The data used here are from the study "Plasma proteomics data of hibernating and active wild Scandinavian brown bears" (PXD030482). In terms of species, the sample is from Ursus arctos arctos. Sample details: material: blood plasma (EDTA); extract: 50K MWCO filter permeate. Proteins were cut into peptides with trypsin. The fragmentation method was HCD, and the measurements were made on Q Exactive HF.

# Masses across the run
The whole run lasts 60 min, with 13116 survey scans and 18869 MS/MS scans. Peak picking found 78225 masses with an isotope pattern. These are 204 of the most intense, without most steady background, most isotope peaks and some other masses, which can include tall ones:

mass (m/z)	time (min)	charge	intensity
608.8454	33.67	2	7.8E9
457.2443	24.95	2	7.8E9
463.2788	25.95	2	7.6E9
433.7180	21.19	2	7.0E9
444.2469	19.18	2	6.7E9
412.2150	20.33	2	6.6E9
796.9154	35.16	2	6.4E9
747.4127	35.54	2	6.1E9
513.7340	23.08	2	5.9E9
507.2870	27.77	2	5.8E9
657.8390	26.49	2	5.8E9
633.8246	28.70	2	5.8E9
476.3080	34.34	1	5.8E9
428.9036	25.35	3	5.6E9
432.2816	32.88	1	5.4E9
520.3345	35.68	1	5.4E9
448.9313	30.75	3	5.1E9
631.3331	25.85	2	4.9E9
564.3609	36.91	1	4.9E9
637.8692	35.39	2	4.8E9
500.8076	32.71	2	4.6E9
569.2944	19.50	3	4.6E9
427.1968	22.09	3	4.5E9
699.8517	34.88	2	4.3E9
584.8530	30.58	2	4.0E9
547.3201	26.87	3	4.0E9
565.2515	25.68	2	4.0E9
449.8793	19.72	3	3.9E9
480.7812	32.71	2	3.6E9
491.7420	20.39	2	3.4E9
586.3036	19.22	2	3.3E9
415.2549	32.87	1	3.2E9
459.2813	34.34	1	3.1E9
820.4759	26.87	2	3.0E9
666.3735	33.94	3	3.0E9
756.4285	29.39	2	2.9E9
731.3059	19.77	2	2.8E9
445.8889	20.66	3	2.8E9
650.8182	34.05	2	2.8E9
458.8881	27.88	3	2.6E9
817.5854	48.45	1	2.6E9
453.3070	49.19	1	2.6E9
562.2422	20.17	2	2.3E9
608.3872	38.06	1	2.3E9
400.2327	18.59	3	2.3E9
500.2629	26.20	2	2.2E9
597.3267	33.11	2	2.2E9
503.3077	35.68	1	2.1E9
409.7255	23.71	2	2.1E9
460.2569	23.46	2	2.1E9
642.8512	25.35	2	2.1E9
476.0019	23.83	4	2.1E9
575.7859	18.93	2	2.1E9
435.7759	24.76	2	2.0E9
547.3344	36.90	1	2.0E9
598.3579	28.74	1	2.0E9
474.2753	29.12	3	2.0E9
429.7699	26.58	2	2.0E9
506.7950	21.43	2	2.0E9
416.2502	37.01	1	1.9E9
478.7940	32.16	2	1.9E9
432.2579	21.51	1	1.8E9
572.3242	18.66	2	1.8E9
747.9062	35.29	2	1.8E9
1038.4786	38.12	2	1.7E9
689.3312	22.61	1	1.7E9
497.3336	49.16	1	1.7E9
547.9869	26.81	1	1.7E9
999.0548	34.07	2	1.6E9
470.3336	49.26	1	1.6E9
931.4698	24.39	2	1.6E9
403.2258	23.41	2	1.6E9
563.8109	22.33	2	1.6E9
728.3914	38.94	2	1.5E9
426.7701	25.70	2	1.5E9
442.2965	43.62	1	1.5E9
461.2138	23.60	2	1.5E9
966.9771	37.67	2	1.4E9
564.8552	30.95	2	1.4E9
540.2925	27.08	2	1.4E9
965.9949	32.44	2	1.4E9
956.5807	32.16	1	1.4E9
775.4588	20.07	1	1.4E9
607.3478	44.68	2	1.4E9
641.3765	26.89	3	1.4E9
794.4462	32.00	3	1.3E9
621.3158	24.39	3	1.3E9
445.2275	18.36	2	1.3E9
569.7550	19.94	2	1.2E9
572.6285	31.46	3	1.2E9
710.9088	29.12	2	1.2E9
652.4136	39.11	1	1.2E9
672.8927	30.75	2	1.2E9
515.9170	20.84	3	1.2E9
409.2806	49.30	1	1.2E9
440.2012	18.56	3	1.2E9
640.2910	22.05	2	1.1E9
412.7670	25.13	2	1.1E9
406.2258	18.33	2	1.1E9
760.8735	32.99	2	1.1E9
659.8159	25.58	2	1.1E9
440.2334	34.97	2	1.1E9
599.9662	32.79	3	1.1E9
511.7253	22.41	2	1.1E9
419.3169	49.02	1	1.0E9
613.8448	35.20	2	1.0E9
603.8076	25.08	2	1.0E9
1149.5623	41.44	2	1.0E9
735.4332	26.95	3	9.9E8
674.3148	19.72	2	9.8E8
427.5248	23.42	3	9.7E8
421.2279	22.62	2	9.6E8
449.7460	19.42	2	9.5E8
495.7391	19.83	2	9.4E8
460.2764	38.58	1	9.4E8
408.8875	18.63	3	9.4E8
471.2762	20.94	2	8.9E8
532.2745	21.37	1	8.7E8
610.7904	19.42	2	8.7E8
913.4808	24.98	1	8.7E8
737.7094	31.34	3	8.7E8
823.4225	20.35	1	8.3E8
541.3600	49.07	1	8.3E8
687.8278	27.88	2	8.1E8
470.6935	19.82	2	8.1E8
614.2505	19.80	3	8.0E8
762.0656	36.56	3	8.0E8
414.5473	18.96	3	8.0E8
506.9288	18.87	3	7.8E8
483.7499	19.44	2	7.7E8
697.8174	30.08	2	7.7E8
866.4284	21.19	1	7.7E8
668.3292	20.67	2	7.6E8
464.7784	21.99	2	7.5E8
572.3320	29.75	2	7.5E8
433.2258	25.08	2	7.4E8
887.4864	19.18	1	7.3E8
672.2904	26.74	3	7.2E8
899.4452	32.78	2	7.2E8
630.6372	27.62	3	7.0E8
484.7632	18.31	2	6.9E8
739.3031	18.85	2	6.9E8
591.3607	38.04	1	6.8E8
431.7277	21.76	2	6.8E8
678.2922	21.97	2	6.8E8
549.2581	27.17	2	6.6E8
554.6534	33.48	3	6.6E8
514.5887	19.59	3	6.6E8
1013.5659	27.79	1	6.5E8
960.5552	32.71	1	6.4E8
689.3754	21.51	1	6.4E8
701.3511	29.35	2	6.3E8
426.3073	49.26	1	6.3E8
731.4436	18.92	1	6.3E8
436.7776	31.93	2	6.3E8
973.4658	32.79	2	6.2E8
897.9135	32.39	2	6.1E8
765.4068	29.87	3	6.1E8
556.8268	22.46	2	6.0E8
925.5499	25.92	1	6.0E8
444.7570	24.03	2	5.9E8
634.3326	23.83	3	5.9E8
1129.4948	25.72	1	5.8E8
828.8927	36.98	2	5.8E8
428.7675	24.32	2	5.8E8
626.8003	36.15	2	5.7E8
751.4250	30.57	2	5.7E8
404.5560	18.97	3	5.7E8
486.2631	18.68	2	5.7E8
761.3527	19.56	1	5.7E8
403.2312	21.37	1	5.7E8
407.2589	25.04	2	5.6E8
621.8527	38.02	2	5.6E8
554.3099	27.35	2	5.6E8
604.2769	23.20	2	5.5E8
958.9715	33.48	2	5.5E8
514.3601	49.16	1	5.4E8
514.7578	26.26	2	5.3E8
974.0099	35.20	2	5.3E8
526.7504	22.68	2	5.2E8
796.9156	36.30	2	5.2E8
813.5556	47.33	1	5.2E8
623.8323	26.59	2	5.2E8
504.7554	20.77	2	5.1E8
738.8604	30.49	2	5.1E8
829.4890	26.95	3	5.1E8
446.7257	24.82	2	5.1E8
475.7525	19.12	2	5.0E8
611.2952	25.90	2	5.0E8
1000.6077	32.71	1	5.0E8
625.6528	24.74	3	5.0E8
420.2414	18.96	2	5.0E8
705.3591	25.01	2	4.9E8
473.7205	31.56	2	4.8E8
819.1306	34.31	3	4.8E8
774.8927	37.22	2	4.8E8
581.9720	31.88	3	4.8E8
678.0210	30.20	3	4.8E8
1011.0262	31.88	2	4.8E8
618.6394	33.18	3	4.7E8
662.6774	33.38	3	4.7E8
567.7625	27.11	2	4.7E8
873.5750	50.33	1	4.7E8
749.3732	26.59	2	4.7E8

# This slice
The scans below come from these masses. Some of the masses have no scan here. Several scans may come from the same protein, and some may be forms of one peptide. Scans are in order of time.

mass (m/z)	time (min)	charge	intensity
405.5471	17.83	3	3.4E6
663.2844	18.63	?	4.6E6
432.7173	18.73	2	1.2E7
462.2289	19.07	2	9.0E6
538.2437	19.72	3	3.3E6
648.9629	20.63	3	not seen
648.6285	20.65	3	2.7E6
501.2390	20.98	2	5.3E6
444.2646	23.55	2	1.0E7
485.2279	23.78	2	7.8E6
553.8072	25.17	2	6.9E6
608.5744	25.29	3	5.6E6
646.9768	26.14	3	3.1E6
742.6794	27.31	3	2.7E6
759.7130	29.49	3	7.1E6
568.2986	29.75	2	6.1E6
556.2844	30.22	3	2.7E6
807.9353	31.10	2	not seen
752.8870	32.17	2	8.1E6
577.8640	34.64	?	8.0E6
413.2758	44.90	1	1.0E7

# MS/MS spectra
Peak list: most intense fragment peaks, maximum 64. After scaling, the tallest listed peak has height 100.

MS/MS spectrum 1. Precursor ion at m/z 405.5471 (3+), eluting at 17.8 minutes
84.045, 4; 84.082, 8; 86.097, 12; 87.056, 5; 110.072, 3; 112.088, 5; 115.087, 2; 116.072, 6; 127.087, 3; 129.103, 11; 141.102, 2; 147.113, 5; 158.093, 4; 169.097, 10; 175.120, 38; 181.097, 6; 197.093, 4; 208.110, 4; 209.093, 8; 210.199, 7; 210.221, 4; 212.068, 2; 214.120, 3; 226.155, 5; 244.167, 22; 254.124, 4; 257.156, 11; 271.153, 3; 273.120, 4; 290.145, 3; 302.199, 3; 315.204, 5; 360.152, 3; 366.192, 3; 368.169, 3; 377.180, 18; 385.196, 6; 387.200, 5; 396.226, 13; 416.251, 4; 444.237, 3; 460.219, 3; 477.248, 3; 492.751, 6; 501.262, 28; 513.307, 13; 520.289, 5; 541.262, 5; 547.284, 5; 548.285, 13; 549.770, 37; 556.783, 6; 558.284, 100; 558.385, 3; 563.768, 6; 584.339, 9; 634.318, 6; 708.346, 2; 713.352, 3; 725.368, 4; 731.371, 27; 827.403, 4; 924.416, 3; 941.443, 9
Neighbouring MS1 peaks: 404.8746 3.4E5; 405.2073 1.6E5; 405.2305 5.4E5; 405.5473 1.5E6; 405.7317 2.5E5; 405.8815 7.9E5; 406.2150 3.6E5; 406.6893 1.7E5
Proposed peptides:
1) VNNRPSGISDR (prob. 75%)
Fragment ions: 86.097 is immonium L/I; 87.056 is immonium N; 112.088 is immonium R-NH3; 158.093 is y(1)-NH3; 175.120 is y(1); 197.093 is b(2)-NH3; 214.120 is b(2); 271.153 is internal NR; 273.120 is y(2)-NH3; 290.145 is y(2); 360.152 is y(3)-NH3; 366.192 is y(7)²⁺; 377.180 is y(3); 385.196 is internal NNR; 444.237 is y(8)²⁺; 492.751 is y(9)-NH3²⁺; 501.262 is y(9)²⁺; 547.284 is y(5); 549.770 is y(10)-NH3²⁺; 558.284 is y(10)²⁺; 634.318 is y(6); 708.346 is b(7)-NH3; 725.368 is b(7); 731.371 is y(7)

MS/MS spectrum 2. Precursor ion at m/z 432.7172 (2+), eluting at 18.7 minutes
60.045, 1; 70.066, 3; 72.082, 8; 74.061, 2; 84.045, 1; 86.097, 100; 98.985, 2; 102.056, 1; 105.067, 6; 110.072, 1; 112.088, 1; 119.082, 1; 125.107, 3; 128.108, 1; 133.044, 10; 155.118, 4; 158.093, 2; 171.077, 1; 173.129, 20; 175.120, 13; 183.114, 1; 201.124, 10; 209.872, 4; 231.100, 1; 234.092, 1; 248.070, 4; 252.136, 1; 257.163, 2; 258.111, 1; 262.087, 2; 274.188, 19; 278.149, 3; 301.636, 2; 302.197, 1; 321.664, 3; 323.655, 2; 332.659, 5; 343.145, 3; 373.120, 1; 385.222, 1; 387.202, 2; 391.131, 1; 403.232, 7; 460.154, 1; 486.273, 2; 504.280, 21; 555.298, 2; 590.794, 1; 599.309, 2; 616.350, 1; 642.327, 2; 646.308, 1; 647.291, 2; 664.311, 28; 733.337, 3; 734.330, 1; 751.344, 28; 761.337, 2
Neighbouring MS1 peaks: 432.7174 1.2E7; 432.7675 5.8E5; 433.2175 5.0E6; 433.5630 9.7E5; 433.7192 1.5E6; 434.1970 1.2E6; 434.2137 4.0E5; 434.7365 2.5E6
Proposed peptides:
1) LSC(cam)TEVR (prob. 50%)
2) ISC(cam)TEVR (prob. 50%)
Leucine and isoleucine cannot be told apart here.
Fragment ions under the best match: 60.045 is immonium S; 72.082 is immonium V; 74.061 is immonium T; 84.045 is immonium E-H2O; 86.097 is immonium L/I; 102.056 is immonium E; 112.088 is immonium R-NH3; 133.044 is immonium C(cam); 158.093 is y(1)-NH3; 173.129 is a(2); 175.120 is y(1); 183.114 is b(2)-H2O; 201.124 is b(2); 231.100 is internal TE; 234.092 is internal C(cam)T-CO; 248.070 is internal SC(cam); 257.163 is y(2)-NH3; 262.087 is internal C(cam)T; 274.188 is y(2); 323.655 is y(5)-H2O²⁺; 332.659 is y(5)²⁺; 343.145 is b(3)-H2O; 373.120 is internal C(cam)TE-H2O; 385.222 is y(3)-H2O; 391.131 is internal C(cam)TE; 403.232 is y(3); 486.273 is y(4)-H2O; 504.280 is y(4); 664.311 is y(5); 733.337 is y(6)-H2O; 751.344 is y(6)

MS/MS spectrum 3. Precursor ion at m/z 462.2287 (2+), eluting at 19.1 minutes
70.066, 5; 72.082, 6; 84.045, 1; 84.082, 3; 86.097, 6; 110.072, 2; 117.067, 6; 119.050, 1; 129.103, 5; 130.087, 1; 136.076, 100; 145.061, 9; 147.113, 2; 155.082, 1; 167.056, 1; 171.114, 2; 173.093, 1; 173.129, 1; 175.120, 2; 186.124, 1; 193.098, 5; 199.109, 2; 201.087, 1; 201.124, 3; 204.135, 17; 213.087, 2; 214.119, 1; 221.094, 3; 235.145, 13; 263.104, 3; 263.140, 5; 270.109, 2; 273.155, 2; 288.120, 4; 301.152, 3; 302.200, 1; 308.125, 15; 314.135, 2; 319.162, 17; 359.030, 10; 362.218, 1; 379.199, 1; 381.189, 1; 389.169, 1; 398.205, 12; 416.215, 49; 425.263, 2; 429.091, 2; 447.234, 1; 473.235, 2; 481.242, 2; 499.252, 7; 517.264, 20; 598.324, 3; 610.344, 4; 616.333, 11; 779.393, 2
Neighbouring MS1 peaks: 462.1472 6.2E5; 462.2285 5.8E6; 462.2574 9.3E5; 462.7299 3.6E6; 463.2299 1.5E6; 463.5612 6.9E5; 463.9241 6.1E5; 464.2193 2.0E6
Proposed peptides:
1) SGYVTPN(deam)GK (prob. 99%)
Fragment ions: 70.066 is immonium P; 72.082 is immonium V; 84.082 is immonium K-NH3; 117.067 is a(2); 129.103 is y(1)-H2O; 130.087 is y(1)-NH3; 136.076 is immonium Y; 145.061 is b(2); 147.113 is y(1); 171.114 is internal TP-CO; 173.129 is internal VT-CO; 186.124 is y(2)-H2O; 193.098 is internal GY-CO; 199.109 is internal TP; 201.124 is internal VT; 204.135 is y(2); 213.087 is internal PN(deam); 221.094 is internal GY; 235.145 is internal YV-CO; 263.140 is internal YV; 270.109 is internal PN(deam)G; 301.152 is y(3)-H2O; 308.125 is b(3); 314.135 is internal TPN(deam); 319.162 is y(3); 398.205 is y(4)-H2O; 416.215 is y(4); 499.252 is y(5)-H2O; 517.264 is y(5); 598.324 is y(6)-H2O; 616.333 is y(6); 779.393 is y(7)

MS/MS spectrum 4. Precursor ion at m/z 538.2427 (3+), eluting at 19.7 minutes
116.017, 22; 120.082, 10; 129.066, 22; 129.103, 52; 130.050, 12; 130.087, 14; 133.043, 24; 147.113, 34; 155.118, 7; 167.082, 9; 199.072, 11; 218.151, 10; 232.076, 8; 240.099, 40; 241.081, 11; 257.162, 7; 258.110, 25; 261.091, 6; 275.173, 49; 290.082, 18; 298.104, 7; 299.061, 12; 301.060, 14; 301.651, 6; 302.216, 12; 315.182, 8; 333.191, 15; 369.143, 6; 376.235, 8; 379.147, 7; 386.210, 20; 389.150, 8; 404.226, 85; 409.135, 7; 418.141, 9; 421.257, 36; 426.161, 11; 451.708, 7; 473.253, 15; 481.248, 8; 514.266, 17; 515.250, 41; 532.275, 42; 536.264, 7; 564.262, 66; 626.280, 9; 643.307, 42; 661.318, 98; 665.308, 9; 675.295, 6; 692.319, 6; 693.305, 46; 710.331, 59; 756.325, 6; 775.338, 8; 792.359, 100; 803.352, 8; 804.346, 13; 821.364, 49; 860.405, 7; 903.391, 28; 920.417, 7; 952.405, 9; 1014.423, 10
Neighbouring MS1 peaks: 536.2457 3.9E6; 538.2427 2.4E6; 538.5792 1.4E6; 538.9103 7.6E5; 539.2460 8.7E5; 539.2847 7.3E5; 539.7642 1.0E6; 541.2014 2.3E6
Proposed peptides:
1) KGFAC(cam)EQMEQEGAK (prob. 99%)
Fragment ions: 120.082 is immonium F; 129.066 is internal GA; 129.103 is y(1)-H2O; 130.087 is y(1)-NH3; 133.043 is immonium C(cam); 147.113 is y(1); 218.151 is y(2); 232.076 is internal AC(cam); 240.099 is internal EQ-H2O; 257.162 is y(3)-H2O; 258.110 is internal EQ; 261.091 is internal ME; 275.173 is y(3); 290.082 is internal C(cam)E; 315.182 is b(3)-H2O; 333.191 is b(3); 376.235 is a(4); 379.147 is internal FAC(cam); 389.150 is internal EQM; 404.226 is b(4); 418.141 is internal C(cam)EQ; 451.708 is y(8)-H2O²⁺; 514.266 is y(5)-H2O; 515.250 is y(5)-NH3; 532.275 is y(5); 536.264 is a(5); 564.262 is b(5); 643.307 is y(6)-H2O; 661.318 is y(6); 665.308 is a(6); 675.295 is b(6)-H2O; 693.305 is b(6); 775.338 is y(7)-NH3; 792.359 is y(7); 803.352 is b(7)-H2O; 821.364 is b(7); 903.391 is y(8)-NH3; 920.417 is y(8); 952.405 is b(8)

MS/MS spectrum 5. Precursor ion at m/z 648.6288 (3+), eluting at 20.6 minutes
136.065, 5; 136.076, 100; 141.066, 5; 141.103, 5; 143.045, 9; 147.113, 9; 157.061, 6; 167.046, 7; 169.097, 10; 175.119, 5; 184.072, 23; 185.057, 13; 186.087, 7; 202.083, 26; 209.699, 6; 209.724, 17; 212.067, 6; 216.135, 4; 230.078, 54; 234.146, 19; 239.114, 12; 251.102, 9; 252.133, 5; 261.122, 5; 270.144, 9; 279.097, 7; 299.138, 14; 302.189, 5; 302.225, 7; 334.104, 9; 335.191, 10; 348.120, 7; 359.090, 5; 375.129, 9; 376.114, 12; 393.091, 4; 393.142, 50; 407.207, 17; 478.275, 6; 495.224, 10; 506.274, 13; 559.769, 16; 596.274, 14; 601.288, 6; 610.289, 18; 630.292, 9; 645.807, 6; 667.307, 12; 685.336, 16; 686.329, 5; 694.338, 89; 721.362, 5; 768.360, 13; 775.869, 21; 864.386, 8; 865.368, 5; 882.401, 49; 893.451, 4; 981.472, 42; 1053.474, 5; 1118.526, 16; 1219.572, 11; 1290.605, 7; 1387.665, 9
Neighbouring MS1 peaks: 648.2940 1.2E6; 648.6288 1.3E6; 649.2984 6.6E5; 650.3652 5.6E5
Proposed peptides:
1) NDYYPATHVNTATC(cam)TSK at M+1 (prob. 99%)
Fragment ions: 136.076 is immonium Y; 141.103 is internal PA-CO; 147.113 is y(1); 169.097 is internal PA; 202.083 is a(2); 212.067 is b(2)-H2O; 216.135 is y(2)-H2O; 230.078 is b(2); 234.146 is y(2); 239.114 is y(4)-H2O²⁺; 251.102 is internal DY-CO; 252.133 is internal PAT-H2O; 261.122 is internal YP; 270.144 is internal PAT; 279.097 is internal DY; 335.191 is y(3); 375.129 is b(3)-H2O; 376.114 is b(3)-NH3; 393.142 is b(3); 407.207 is internal PATH; 495.224 is y(4); 506.274 is internal PATHV; 559.769 is y(10)²⁺; 596.274 is y(5); 601.288 is y(11)-H2O²⁺; 610.289 is y(11)²⁺; 645.807 is y(12)²⁺; 667.307 is y(6); 685.336 is y(13)-H2O²⁺; 694.338 is y(13)²⁺; 768.360 is y(7); 775.869 is y(14)²⁺; 864.386 is y(8)-H2O; 865.368 is y(8)-NH3; 882.401 is y(8); 981.472 is y(9); 1118.526 is y(10); 1219.572 is y(11); 1290.605 is y(12); 1387.665 is y(13)

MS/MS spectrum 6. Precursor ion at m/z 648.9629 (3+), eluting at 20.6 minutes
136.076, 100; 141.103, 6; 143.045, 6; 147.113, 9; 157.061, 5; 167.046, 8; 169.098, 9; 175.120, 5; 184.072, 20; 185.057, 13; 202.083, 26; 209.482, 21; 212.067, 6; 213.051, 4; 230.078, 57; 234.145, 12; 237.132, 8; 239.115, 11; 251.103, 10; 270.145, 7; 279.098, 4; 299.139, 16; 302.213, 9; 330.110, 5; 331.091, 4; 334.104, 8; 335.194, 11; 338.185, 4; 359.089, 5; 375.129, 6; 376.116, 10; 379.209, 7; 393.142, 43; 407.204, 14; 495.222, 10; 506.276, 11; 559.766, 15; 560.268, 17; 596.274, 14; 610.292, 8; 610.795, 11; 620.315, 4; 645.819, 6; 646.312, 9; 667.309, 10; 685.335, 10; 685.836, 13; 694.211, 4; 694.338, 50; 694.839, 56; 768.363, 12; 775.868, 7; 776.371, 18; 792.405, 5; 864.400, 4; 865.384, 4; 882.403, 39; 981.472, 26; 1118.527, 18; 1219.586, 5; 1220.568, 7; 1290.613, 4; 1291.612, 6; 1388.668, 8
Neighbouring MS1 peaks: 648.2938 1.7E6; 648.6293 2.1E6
Proposed peptides:
1) NDYYPATHVNTATC(cam)TSK at M+2 (prob. 99%)
Fragment ions: 136.076 is immonium Y; 141.103 is internal PA-CO; 147.113 is y(1); 169.098 is internal PA; 202.083 is a(2); 212.067 is b(2)-H2O; 213.051 is b(2)-NH3; 230.078 is b(2); 234.145 is y(2); 239.115 is y(4)-H2O²⁺; 251.103 is internal DY-CO; 270.145 is internal PAT; 279.098 is internal DY; 335.194 is y(3); 338.185 is internal THV; 375.129 is b(3)-H2O; 376.116 is b(3)-NH3; 393.142 is b(3); 407.204 is internal PATH; 495.222 is y(4); 506.276 is internal PATHV; 559.766 is y(10)²⁺; 560.268 is y(10)²⁺ 13C; 596.274 is y(5); 610.292 is y(11)²⁺; 610.795 is y(11)²⁺ 13C; 620.315 is internal PATHVN; 645.819 is y(12)²⁺; 667.309 is y(6); 685.335 is y(13)-H2O²⁺; 685.836 is y(13)-H2O²⁺ 13C; 694.338 is y(13)²⁺; 694.839 is y(13)²⁺ 13C; 768.363 is y(7); 775.868 is y(14)²⁺; 776.371 is y(14)²⁺ 13C; 864.400 is y(8)-H2O; 865.384 is y(8)-NH3; 882.403 is y(8); 981.472 is y(9); 1118.527 is y(10); 1219.586 is y(11); 1290.613 is y(12); 1291.612 is y(12) 13C

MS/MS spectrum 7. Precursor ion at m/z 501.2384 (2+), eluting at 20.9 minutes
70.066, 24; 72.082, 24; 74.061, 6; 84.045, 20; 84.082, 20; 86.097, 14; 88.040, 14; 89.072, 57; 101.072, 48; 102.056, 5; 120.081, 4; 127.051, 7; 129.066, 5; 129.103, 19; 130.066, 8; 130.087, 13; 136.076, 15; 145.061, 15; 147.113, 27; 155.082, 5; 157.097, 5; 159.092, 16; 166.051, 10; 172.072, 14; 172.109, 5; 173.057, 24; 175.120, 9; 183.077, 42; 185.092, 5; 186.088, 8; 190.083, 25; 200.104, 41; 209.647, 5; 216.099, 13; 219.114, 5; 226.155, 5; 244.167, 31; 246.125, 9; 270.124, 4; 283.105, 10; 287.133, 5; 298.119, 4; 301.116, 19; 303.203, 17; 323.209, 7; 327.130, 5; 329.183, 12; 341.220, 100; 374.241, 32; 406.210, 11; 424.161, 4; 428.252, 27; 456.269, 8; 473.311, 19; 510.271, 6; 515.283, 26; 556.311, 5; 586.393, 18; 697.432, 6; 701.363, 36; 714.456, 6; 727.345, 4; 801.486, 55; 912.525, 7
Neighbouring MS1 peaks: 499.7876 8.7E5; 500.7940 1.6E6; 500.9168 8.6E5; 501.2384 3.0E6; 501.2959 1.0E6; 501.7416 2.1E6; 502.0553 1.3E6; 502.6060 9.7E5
Proposed peptides:
1) DGQWSSPPK (prob. 99%)
Fragment ions: 70.066 is immonium P; 84.045 is immonium Q-NH3; 84.082 is immonium K-NH3; 88.040 is a(1); 101.072 is immonium Q; 129.103 is y(1)-H2O; 130.087 is y(1)-NH3; 145.061 is a(2); 147.113 is y(1); 159.092 is immonium W; 173.057 is b(2); 226.155 is y(2)-H2O; 244.167 is y(2); 283.105 is b(3)-H2O; 301.116 is b(3); 323.209 is y(3)-H2O; 341.220 is y(3); 406.210 is y(7)-H2O²⁺; 428.252 is y(4); 515.283 is y(5); 701.363 is y(6)
Likely co-fragmented peptide: AQSQLVAGVK [z=2] - 200.104 is b(2); 303.203 is y(3); 374.241 is y(4); 473.311 is y(5); 586.393 is y(6); 714.456 is y(7); 801.486 is y(8)

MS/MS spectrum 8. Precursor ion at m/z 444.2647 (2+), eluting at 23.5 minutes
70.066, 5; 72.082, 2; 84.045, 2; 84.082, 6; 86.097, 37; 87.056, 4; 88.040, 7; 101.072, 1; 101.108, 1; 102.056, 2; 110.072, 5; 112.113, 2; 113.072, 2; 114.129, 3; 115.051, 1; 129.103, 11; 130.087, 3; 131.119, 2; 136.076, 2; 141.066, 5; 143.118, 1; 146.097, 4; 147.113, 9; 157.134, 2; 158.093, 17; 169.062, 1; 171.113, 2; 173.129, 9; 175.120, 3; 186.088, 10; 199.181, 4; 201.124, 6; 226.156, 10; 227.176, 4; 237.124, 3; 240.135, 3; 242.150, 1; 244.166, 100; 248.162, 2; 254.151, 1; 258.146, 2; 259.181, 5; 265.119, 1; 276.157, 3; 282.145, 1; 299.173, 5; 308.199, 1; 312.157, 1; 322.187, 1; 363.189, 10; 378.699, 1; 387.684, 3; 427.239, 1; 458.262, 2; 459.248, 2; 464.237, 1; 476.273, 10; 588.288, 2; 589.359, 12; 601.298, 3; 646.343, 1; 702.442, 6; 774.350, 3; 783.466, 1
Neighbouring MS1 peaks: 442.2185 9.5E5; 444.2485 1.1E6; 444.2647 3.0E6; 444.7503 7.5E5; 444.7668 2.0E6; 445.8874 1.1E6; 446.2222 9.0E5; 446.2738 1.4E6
Proposed peptides:
1) NAIILSEK (prob. 99%)
Fragment ions: 84.045 is immonium E-H2O; 84.082 is immonium K-NH3; 86.097 is immonium L/I; 87.056 is a(1); 101.108 is immonium K; 102.056 is immonium E; 129.103 is y(1)-H2O; 130.087 is y(1)-NH3; 147.113 is y(1); 158.093 is a(2); 169.062 is b(2)-NH3; 186.088 is b(2); 258.146 is y(2)-H2O; 276.157 is y(2); 282.145 is b(3)-NH3; 299.173 is b(3); 363.189 is y(3); 458.262 is y(4)-H2O; 459.248 is y(4)-NH3; 476.273 is y(4); 589.359 is y(5); 702.442 is y(6)

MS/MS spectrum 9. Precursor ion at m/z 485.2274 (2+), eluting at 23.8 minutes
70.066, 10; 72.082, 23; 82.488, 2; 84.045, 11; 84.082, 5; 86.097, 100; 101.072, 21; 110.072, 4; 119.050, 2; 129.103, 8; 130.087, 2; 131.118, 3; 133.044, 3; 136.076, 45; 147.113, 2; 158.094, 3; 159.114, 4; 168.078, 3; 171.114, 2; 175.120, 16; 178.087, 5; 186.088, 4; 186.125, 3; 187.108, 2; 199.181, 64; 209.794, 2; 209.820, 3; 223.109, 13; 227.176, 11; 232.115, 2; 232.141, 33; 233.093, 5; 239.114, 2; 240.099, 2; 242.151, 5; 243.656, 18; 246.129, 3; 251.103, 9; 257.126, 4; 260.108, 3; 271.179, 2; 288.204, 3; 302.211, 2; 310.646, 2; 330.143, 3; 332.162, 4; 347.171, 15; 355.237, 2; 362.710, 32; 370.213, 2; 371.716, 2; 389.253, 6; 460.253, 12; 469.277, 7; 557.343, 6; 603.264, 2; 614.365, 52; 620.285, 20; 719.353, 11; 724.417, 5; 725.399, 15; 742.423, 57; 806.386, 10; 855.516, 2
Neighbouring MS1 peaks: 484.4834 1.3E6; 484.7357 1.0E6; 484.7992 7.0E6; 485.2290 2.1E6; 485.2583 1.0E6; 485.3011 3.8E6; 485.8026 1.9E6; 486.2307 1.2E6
Proposed peptides:
1) YSVC(cam)IN(deam)GR (prob. 99%)
Fragment ions: 72.082 is immonium V; 86.097 is immonium L/I; 133.044 is immonium C(cam); 136.076 is immonium Y; 158.094 is y(1)-NH3; 159.114 is internal SV-CO; 175.120 is y(1); 187.108 is internal SV; 223.109 is a(2); 232.115 is internal VC(cam)-CO; 232.141 is y(2); 233.093 is b(2)-H2O; 251.103 is b(2); 260.108 is internal VC(cam); 310.646 is y(5)²⁺; 330.143 is y(3)-NH3; 332.162 is b(3)-H2O; 347.171 is y(3); 460.253 is y(4); 603.264 is y(5)-NH3; 620.285 is y(5); 719.353 is y(6); 806.386 is y(7)

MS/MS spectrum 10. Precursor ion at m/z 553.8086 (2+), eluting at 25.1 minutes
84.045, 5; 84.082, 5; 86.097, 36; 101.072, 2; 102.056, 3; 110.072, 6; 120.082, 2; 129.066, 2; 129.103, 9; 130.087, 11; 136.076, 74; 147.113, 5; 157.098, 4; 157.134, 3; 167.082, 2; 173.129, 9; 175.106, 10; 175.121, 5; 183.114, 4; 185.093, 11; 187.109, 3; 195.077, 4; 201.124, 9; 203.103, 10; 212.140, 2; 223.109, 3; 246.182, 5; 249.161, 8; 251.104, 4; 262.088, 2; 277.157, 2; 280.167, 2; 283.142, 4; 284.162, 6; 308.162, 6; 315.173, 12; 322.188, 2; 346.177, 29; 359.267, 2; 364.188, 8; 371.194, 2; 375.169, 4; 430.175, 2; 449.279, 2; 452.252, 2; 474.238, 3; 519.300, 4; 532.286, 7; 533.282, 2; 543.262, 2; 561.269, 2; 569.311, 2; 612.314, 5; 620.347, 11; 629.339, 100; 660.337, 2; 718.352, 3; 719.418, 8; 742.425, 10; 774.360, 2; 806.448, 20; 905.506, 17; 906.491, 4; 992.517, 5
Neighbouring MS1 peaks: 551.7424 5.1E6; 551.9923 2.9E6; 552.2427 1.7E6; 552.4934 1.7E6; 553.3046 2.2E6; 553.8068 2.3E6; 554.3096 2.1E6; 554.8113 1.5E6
Proposed peptides:
1) LSYLPGQTAR at M+1 (prob. 99%)
Fragment ions: 84.045 is immonium Q-NH3; 86.097 is immonium L/I; 101.072 is immonium Q; 136.076 is immonium Y; 173.129 is a(2); 175.121 is y(1); 183.114 is b(2)-H2O; 201.124 is b(2); 223.109 is internal SY-CO; 249.161 is internal YL-CO; 251.104 is internal SY; 277.157 is internal YL; 283.142 is internal PGQ; 315.173 is y(6)²⁺; 346.177 is b(3)-H2O; 364.188 is b(3); 532.286 is y(5); 612.314 is y(6)-NH3; 629.339 is y(6); 742.425 is y(7); 992.517 is y(9)

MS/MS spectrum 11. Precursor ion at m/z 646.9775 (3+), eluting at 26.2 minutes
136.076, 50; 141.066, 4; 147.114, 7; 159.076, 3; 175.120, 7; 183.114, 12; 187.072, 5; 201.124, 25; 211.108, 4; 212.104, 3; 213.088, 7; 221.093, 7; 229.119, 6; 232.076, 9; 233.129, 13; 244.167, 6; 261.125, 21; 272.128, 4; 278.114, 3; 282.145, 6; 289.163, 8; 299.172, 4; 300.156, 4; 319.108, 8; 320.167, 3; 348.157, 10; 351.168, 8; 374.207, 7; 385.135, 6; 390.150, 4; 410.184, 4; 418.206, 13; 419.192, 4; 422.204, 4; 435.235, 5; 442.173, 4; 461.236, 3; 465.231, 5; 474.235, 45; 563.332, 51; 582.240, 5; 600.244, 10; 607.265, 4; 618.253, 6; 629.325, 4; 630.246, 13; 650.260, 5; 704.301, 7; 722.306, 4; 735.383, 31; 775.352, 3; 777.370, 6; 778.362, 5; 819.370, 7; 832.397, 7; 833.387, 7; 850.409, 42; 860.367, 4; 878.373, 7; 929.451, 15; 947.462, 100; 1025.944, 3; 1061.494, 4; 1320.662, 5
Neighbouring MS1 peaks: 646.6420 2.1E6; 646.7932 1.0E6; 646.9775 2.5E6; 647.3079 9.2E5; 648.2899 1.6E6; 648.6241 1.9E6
Proposed peptides:
1) EVAC(cam)ASPYIPN(deam)GDYRPK at M+1 (prob. 90%)
Fragment ions: 136.076 is immonium Y; 141.066 is internal AS-H2O; 147.114 is y(1); 159.076 is internal AS; 201.124 is a(2); 211.108 is b(2)-H2O; 213.088 is internal PN(deam); 229.119 is b(2); 232.076 is internal AC(cam); 233.129 is internal PY-CO; 244.167 is y(2); 261.125 is internal PY; 282.145 is b(3)-H2O; 300.156 is b(3); 319.108 is internal C(cam)AS; 348.157 is internal SPY; 374.207 is internal PYI; 385.135 is internal PN(deam)GD; 419.192 is internal ASPY; 442.173 is b(4)-H2O; 465.231 is y(8)-H2O²⁺; 474.235 is y(8)²⁺; 563.332 is y(4); 600.244 is b(6)-H2O; 618.253 is b(6); 704.301 is internal PN(deam)GDYR; 735.383 is y(6); 832.397 is y(7)-H2O; 833.387 is y(7)-NH3; 850.409 is y(7); 860.367 is b(8)-H2O; 878.373 is b(8); 929.451 is y(8)-H2O; 947.462 is y(8); 1320.662 is y(11)

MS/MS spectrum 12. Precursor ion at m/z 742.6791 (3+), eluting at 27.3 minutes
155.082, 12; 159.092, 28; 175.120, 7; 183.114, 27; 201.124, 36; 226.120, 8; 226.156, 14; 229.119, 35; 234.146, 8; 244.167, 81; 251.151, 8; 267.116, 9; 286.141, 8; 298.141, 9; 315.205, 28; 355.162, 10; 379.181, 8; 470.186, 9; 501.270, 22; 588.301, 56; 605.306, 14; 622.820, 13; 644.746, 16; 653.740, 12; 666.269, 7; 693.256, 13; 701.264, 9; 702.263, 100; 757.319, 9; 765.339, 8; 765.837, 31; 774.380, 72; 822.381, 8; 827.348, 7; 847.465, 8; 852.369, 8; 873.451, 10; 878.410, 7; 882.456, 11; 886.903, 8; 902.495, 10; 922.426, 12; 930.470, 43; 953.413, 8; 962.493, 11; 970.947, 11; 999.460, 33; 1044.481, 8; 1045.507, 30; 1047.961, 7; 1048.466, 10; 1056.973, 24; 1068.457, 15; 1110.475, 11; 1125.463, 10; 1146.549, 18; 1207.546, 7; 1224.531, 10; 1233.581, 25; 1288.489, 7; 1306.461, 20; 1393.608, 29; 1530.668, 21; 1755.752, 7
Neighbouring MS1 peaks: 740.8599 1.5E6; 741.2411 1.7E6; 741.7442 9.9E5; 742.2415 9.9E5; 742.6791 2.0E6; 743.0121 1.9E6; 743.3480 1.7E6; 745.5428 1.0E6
Proposed peptides:
1) LDGPAEIHC(cam)STN(deam)GVWSGEAPK (prob. 99%)
Fragment ions: 155.082 is internal GP; 159.092 is immonium W; 201.124 is a(2); 226.120 is internal GPA; 226.156 is y(2)-H2O; 229.119 is b(2); 244.167 is y(2); 251.151 is internal IH; 286.141 is b(3); 298.141 is internal PAE; 315.205 is y(3); 355.162 is internal GPAE; 379.181 is y(7)-NH3²⁺; 501.270 is y(5); 588.301 is y(6); 757.319 is y(14)-NH3²⁺; 765.837 is y(14)²⁺; 774.380 is y(7); 822.381 is y(15)²⁺; 873.451 is y(8); 886.903 is y(16)²⁺; 922.426 is y(17)²⁺; 930.470 is y(9); 970.947 is y(18)²⁺; 999.460 is y(19)²⁺; 1045.507 is y(10); 1047.961 is y(20)-H2O²⁺; 1048.466 is y(20)-NH3²⁺; 1056.973 is y(20)²⁺; 1146.549 is y(11); 1233.581 is y(12); 1393.608 is y(13); 1530.668 is y(14)

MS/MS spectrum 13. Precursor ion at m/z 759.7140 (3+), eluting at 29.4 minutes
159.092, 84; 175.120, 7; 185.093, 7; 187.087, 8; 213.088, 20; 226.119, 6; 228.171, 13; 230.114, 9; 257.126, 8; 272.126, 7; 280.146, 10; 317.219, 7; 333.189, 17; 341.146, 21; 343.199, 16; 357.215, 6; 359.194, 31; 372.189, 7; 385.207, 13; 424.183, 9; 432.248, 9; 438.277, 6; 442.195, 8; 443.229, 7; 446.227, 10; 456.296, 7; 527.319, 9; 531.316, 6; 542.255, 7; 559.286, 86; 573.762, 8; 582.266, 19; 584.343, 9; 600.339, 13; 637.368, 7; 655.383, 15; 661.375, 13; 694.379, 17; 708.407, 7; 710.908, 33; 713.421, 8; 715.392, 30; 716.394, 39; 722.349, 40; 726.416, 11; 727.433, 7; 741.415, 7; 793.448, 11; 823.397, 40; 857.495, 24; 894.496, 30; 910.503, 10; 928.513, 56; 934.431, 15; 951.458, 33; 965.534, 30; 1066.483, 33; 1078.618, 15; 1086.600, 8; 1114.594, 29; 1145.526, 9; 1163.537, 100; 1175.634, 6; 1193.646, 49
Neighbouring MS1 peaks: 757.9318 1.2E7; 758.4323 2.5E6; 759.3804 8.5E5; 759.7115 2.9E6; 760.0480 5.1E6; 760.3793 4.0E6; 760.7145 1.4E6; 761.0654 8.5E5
Proposed peptides:
1) KQTEILSGAWPDQTYPEGTR (prob. 99%)
Fragment ions: 159.092 is immonium W; 175.120 is y(1); 185.093 is internal PD-CO; 213.088 is internal PD; 230.114 is internal QT; 280.146 is y(5)²⁺; 333.189 is y(3); 341.146 is internal PDQ; 357.215 is b(6)²⁺; 442.195 is internal PDQT; 542.255 is y(5)-NH3; 559.286 is y(5); 573.762 is y(10)-NH3²⁺; 582.266 is y(10)²⁺; 600.339 is b(5); 713.421 is b(6); 722.349 is y(6); 823.397 is y(7); 910.503 is b(9)-H2O; 928.513 is b(9); 934.431 is y(8)-NH3; 951.458 is y(8); 1066.483 is y(9); 1086.600 is a(10); 1114.594 is b(10); 1145.526 is y(10)-H2O; 1163.537 is y(10); 1193.646 is b(11)-H2O

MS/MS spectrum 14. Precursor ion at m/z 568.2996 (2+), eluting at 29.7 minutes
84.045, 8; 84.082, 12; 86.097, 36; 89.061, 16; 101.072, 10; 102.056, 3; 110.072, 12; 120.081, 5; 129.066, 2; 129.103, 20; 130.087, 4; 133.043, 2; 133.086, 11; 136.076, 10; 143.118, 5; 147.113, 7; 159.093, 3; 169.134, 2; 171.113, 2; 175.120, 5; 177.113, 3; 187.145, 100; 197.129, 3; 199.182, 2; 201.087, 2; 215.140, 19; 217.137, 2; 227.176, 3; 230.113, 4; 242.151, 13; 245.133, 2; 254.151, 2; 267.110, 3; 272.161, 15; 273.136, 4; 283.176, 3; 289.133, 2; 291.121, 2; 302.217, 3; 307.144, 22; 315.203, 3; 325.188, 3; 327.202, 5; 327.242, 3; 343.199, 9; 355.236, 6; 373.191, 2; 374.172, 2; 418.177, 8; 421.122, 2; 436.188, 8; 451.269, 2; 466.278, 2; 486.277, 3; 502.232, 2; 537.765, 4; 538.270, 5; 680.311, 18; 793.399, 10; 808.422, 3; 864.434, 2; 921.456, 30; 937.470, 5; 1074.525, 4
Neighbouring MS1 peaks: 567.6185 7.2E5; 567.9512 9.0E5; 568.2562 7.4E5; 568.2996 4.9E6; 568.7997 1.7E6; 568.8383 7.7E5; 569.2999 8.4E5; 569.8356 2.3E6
Proposed peptides:
1) TLGAIIMEC(cam)K (prob. 99%)
Fragment ions: 84.045 is immonium E-H2O; 84.082 is immonium K-NH3; 86.097 is immonium L/I; 101.072 is internal GA-CO; 102.056 is immonium E; 129.066 is internal GA; 129.103 is y(1)-H2O; 130.087 is y(1)-NH3; 133.043 is immonium C(cam); 143.118 is internal LG-CO; 147.113 is y(1); 171.113 is internal LG; 187.145 is a(2); 197.129 is b(2)-H2O; 199.182 is internal II-CO; 215.140 is b(2); 217.137 is internal IM-CO; 227.176 is internal II; 242.151 is internal LGA; 245.133 is internal IM; 254.151 is b(3)-H2O; 272.161 is b(3); 289.133 is y(2)-H2O; 307.144 is y(2); 315.203 is a(4); 325.188 is b(4)-H2O; 343.199 is b(4); 355.236 is internal LGAI; 418.177 is y(3)-H2O; 421.122 is internal MEC(cam); 436.188 is y(3); 680.311 is y(5); 793.399 is y(6); 864.434 is y(7); 921.456 is y(8)

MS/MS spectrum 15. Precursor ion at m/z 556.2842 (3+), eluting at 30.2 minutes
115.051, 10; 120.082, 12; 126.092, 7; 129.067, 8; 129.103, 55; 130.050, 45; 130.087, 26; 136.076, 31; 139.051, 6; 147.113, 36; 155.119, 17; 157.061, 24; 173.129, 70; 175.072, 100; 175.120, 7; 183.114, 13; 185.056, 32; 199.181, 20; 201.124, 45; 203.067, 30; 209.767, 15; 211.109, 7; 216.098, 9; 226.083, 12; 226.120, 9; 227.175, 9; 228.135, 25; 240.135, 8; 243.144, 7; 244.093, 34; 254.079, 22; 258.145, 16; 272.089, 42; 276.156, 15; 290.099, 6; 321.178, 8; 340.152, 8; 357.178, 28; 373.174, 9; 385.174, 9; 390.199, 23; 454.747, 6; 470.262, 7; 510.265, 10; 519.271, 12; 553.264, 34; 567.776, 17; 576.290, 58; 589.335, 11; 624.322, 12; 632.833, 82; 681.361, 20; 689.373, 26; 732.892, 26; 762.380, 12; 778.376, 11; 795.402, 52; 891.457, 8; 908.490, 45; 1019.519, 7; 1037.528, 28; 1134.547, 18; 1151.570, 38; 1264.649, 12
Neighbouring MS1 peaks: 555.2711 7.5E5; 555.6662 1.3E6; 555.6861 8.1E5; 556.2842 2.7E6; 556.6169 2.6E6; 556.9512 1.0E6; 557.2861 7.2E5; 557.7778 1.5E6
Proposed peptides:
1) DSSLLNELNKYNEK (prob. 99%)
Fragment ions: 129.103 is y(1)-H2O; 130.087 is y(1)-NH3; 136.076 is immonium Y; 147.113 is y(1); 173.129 is internal SL-CO; 175.072 is a(2); 183.114 is internal SL-H2O; 185.056 is b(2)-H2O; 199.181 is internal LL-CO; 201.124 is internal SL; 203.067 is b(2); 216.098 is internal NE-CO; 226.083 is internal NE-H2O; 227.175 is internal LL; 228.135 is internal LN; 243.144 is internal NK; 244.093 is internal NE; 258.145 is y(2)-H2O; 272.089 is b(3)-H2O; 276.156 is y(2); 290.099 is b(3); 357.178 is internal LNE; 373.174 is y(3)-NH3; 385.174 is b(4)-H2O; 390.199 is y(3); 454.747 is y(7)²⁺; 470.262 is internal LLNE; 510.265 is y(8)-H2O²⁺; 519.271 is y(8)²⁺; 553.264 is y(4); 567.776 is y(9)-NH3²⁺; 576.290 is y(9)²⁺; 624.322 is y(10)-NH3²⁺; 632.833 is y(10)²⁺; 681.361 is y(5); 689.373 is y(11)²⁺; 732.892 is y(12)²⁺; 778.376 is y(6)-NH3; 795.402 is y(6); 891.457 is y(7)-NH3; 908.490 is y(7); 1019.519 is y(8)-H2O; 1037.528 is y(8); 1134.547 is y(9)-NH3; 1151.570 is y(9); 1264.649 is y(10)

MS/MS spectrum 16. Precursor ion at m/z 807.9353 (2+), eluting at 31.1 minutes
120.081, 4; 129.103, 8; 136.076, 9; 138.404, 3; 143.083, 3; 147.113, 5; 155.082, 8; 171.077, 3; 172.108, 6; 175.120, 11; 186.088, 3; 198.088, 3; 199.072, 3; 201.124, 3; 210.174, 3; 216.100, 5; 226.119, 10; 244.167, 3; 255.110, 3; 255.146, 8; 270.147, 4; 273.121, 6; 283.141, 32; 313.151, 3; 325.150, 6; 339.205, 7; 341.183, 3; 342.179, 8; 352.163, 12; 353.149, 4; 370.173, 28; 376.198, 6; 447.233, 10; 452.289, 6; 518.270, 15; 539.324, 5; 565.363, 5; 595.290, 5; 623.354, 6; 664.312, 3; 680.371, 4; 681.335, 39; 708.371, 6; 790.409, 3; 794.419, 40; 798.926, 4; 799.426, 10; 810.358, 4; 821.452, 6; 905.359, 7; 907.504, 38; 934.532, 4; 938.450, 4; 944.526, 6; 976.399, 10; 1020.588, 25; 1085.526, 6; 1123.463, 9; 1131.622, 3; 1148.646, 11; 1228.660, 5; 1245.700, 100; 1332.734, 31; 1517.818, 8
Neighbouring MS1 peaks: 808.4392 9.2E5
Proposed peptides:
1) PGQSPQLLIYAASNR (prob. 99%)
Fragment ions: 136.076 is immonium Y; 143.083 is internal AA; 155.082 is b(2); 175.120 is y(1); 186.088 is internal GQ; 198.088 is internal QS-H2O; 216.100 is internal QS; 226.119 is internal PQ; 255.110 is internal GQS-H2O; 255.146 is a(3); 273.121 is internal GQS; 283.141 is b(3); 313.151 is internal QSP; 339.205 is internal PQL; 342.179 is a(4); 352.163 is b(4)-H2O; 353.149 is b(4)-NH3; 370.173 is b(4); 376.198 is y(3); 447.233 is y(4); 452.289 is internal PQLL; 518.270 is y(5); 595.290 is b(6); 623.354 is y(11)²⁺; 664.312 is y(6)-NH3; 680.371 is a(7); 681.335 is y(6); 708.371 is b(7); 794.419 is y(7); 798.926 is precursor-H2O²⁺; 799.426 is precursor-NH3²⁺; 821.452 is b(8); 907.504 is y(8); 934.532 is b(9); 1020.588 is y(9); 1131.622 is y(10)-NH3; 1148.646 is y(10); 1245.700 is y(11); 1332.734 is y(12); 1517.818 is y(14)

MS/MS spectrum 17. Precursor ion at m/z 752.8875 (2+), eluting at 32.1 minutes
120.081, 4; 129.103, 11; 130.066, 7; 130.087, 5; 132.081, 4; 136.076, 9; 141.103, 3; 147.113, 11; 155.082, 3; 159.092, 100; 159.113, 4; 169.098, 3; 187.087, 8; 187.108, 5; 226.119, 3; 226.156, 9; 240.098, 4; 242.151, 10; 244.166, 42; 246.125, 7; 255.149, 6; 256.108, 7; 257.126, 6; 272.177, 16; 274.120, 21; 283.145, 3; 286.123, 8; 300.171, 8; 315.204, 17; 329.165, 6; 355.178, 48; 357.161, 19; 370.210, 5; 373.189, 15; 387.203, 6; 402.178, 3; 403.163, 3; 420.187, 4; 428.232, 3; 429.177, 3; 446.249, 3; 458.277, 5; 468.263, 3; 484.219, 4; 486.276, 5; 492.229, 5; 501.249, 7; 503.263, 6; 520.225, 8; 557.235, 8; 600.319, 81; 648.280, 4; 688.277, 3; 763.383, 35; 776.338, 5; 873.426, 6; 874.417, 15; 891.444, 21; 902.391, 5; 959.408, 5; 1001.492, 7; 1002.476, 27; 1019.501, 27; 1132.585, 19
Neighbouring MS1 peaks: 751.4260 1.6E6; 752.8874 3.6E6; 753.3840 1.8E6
Proposed peptides:
1) VSWLQQYPGMAPK (prob. 75%)
Fragment ions: 129.103 is y(1)-H2O; 130.087 is y(1)-NH3; 136.076 is immonium Y; 147.113 is y(1); 155.082 is internal PG; 159.092 is immonium W; 159.113 is a(2); 169.098 is b(2)-H2O; 187.108 is b(2); 226.156 is y(2)-H2O; 242.151 is internal LQ; 244.166 is y(2); 246.125 is internal SW-CO; 256.108 is internal SW-H2O; 257.126 is internal QQ; 272.177 is internal WL-CO; 274.120 is internal SW; 286.123 is internal PGM; 300.171 is internal WL; 315.204 is y(3); 355.178 is b(3)-H2O; 357.161 is internal PGMA; 370.210 is internal LQQ; 373.189 is b(3); 387.203 is internal SWL; 420.187 is internal QQY; 428.232 is y(4)-H2O; 446.249 is y(4); 458.277 is a(4); 468.263 is b(4)-H2O; 486.276 is b(4); 503.263 is y(5); 600.319 is y(6); 763.383 is y(7); 874.417 is y(8)-NH3; 891.444 is y(8); 1002.476 is y(9)-NH3; 1019.501 is y(9); 1132.585 is y(10)

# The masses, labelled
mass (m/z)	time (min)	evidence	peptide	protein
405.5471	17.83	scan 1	VNNRPSGISDR (uncertain)	-
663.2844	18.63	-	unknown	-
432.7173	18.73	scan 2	LSC(cam)TEVR (I or L uncertain)	CFH
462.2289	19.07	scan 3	SGYVTPN(deam)GK	CFH
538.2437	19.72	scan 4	KGFAC(cam)EQMEQEGAK	C8A
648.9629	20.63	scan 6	NDYYPATHVNTATC(cam)TSK at M+2	CFH
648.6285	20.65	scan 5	NDYYPATHVNTATC(cam)TSK at M+1	CFH
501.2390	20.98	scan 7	DGQWSSPPK	CFH
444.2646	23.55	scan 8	NAIILSEK	CFH
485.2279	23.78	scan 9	YSVC(cam)IN(deam)GR	CFH
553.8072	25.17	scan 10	LSYLPGQTAR at M+1	CFH
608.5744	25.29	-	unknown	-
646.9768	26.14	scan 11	EVAC(cam)ASPYIPN(deam)GDYRPK at M+1	CFH
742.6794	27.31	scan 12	LDGPAEIHC(cam)STN(deam)GVWSGEAPK	CFH
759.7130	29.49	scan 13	KQTEILSGAWPDQTYPEGTR	CFH
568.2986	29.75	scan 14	TLGAIIMEC(cam)K	CFH
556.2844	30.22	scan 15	DSSLLNELNKYNEK	C8A
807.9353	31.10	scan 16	PGQSPQLLIYAASNR	Ig-like domain-containing protein (A0A452TS99)
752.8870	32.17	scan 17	VSWLQQYPGMAPK (uncertain)	-
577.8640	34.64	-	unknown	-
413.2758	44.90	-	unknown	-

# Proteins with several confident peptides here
- Scans 2, 3, 5, 6, 7, 8, 9, 10, 11, 12, 13 and 14: 11 peptides of Complement factor H (CFH, A0A452TEG7, Ursus maritimus). These scans cover residues 15-34, 45-54, 171-191, 251-267, 283-299, 466-474, 775-782, 787-793, 966-983 and 1063-1071 of its 1138 residues.
- Scans 4 and 15: 2 peptides of Complement C8 alpha chain (C8A, A0A452Q7B8, Ursus americanus). These scans cover residues 275-288 and 529-542 of its 589 residues.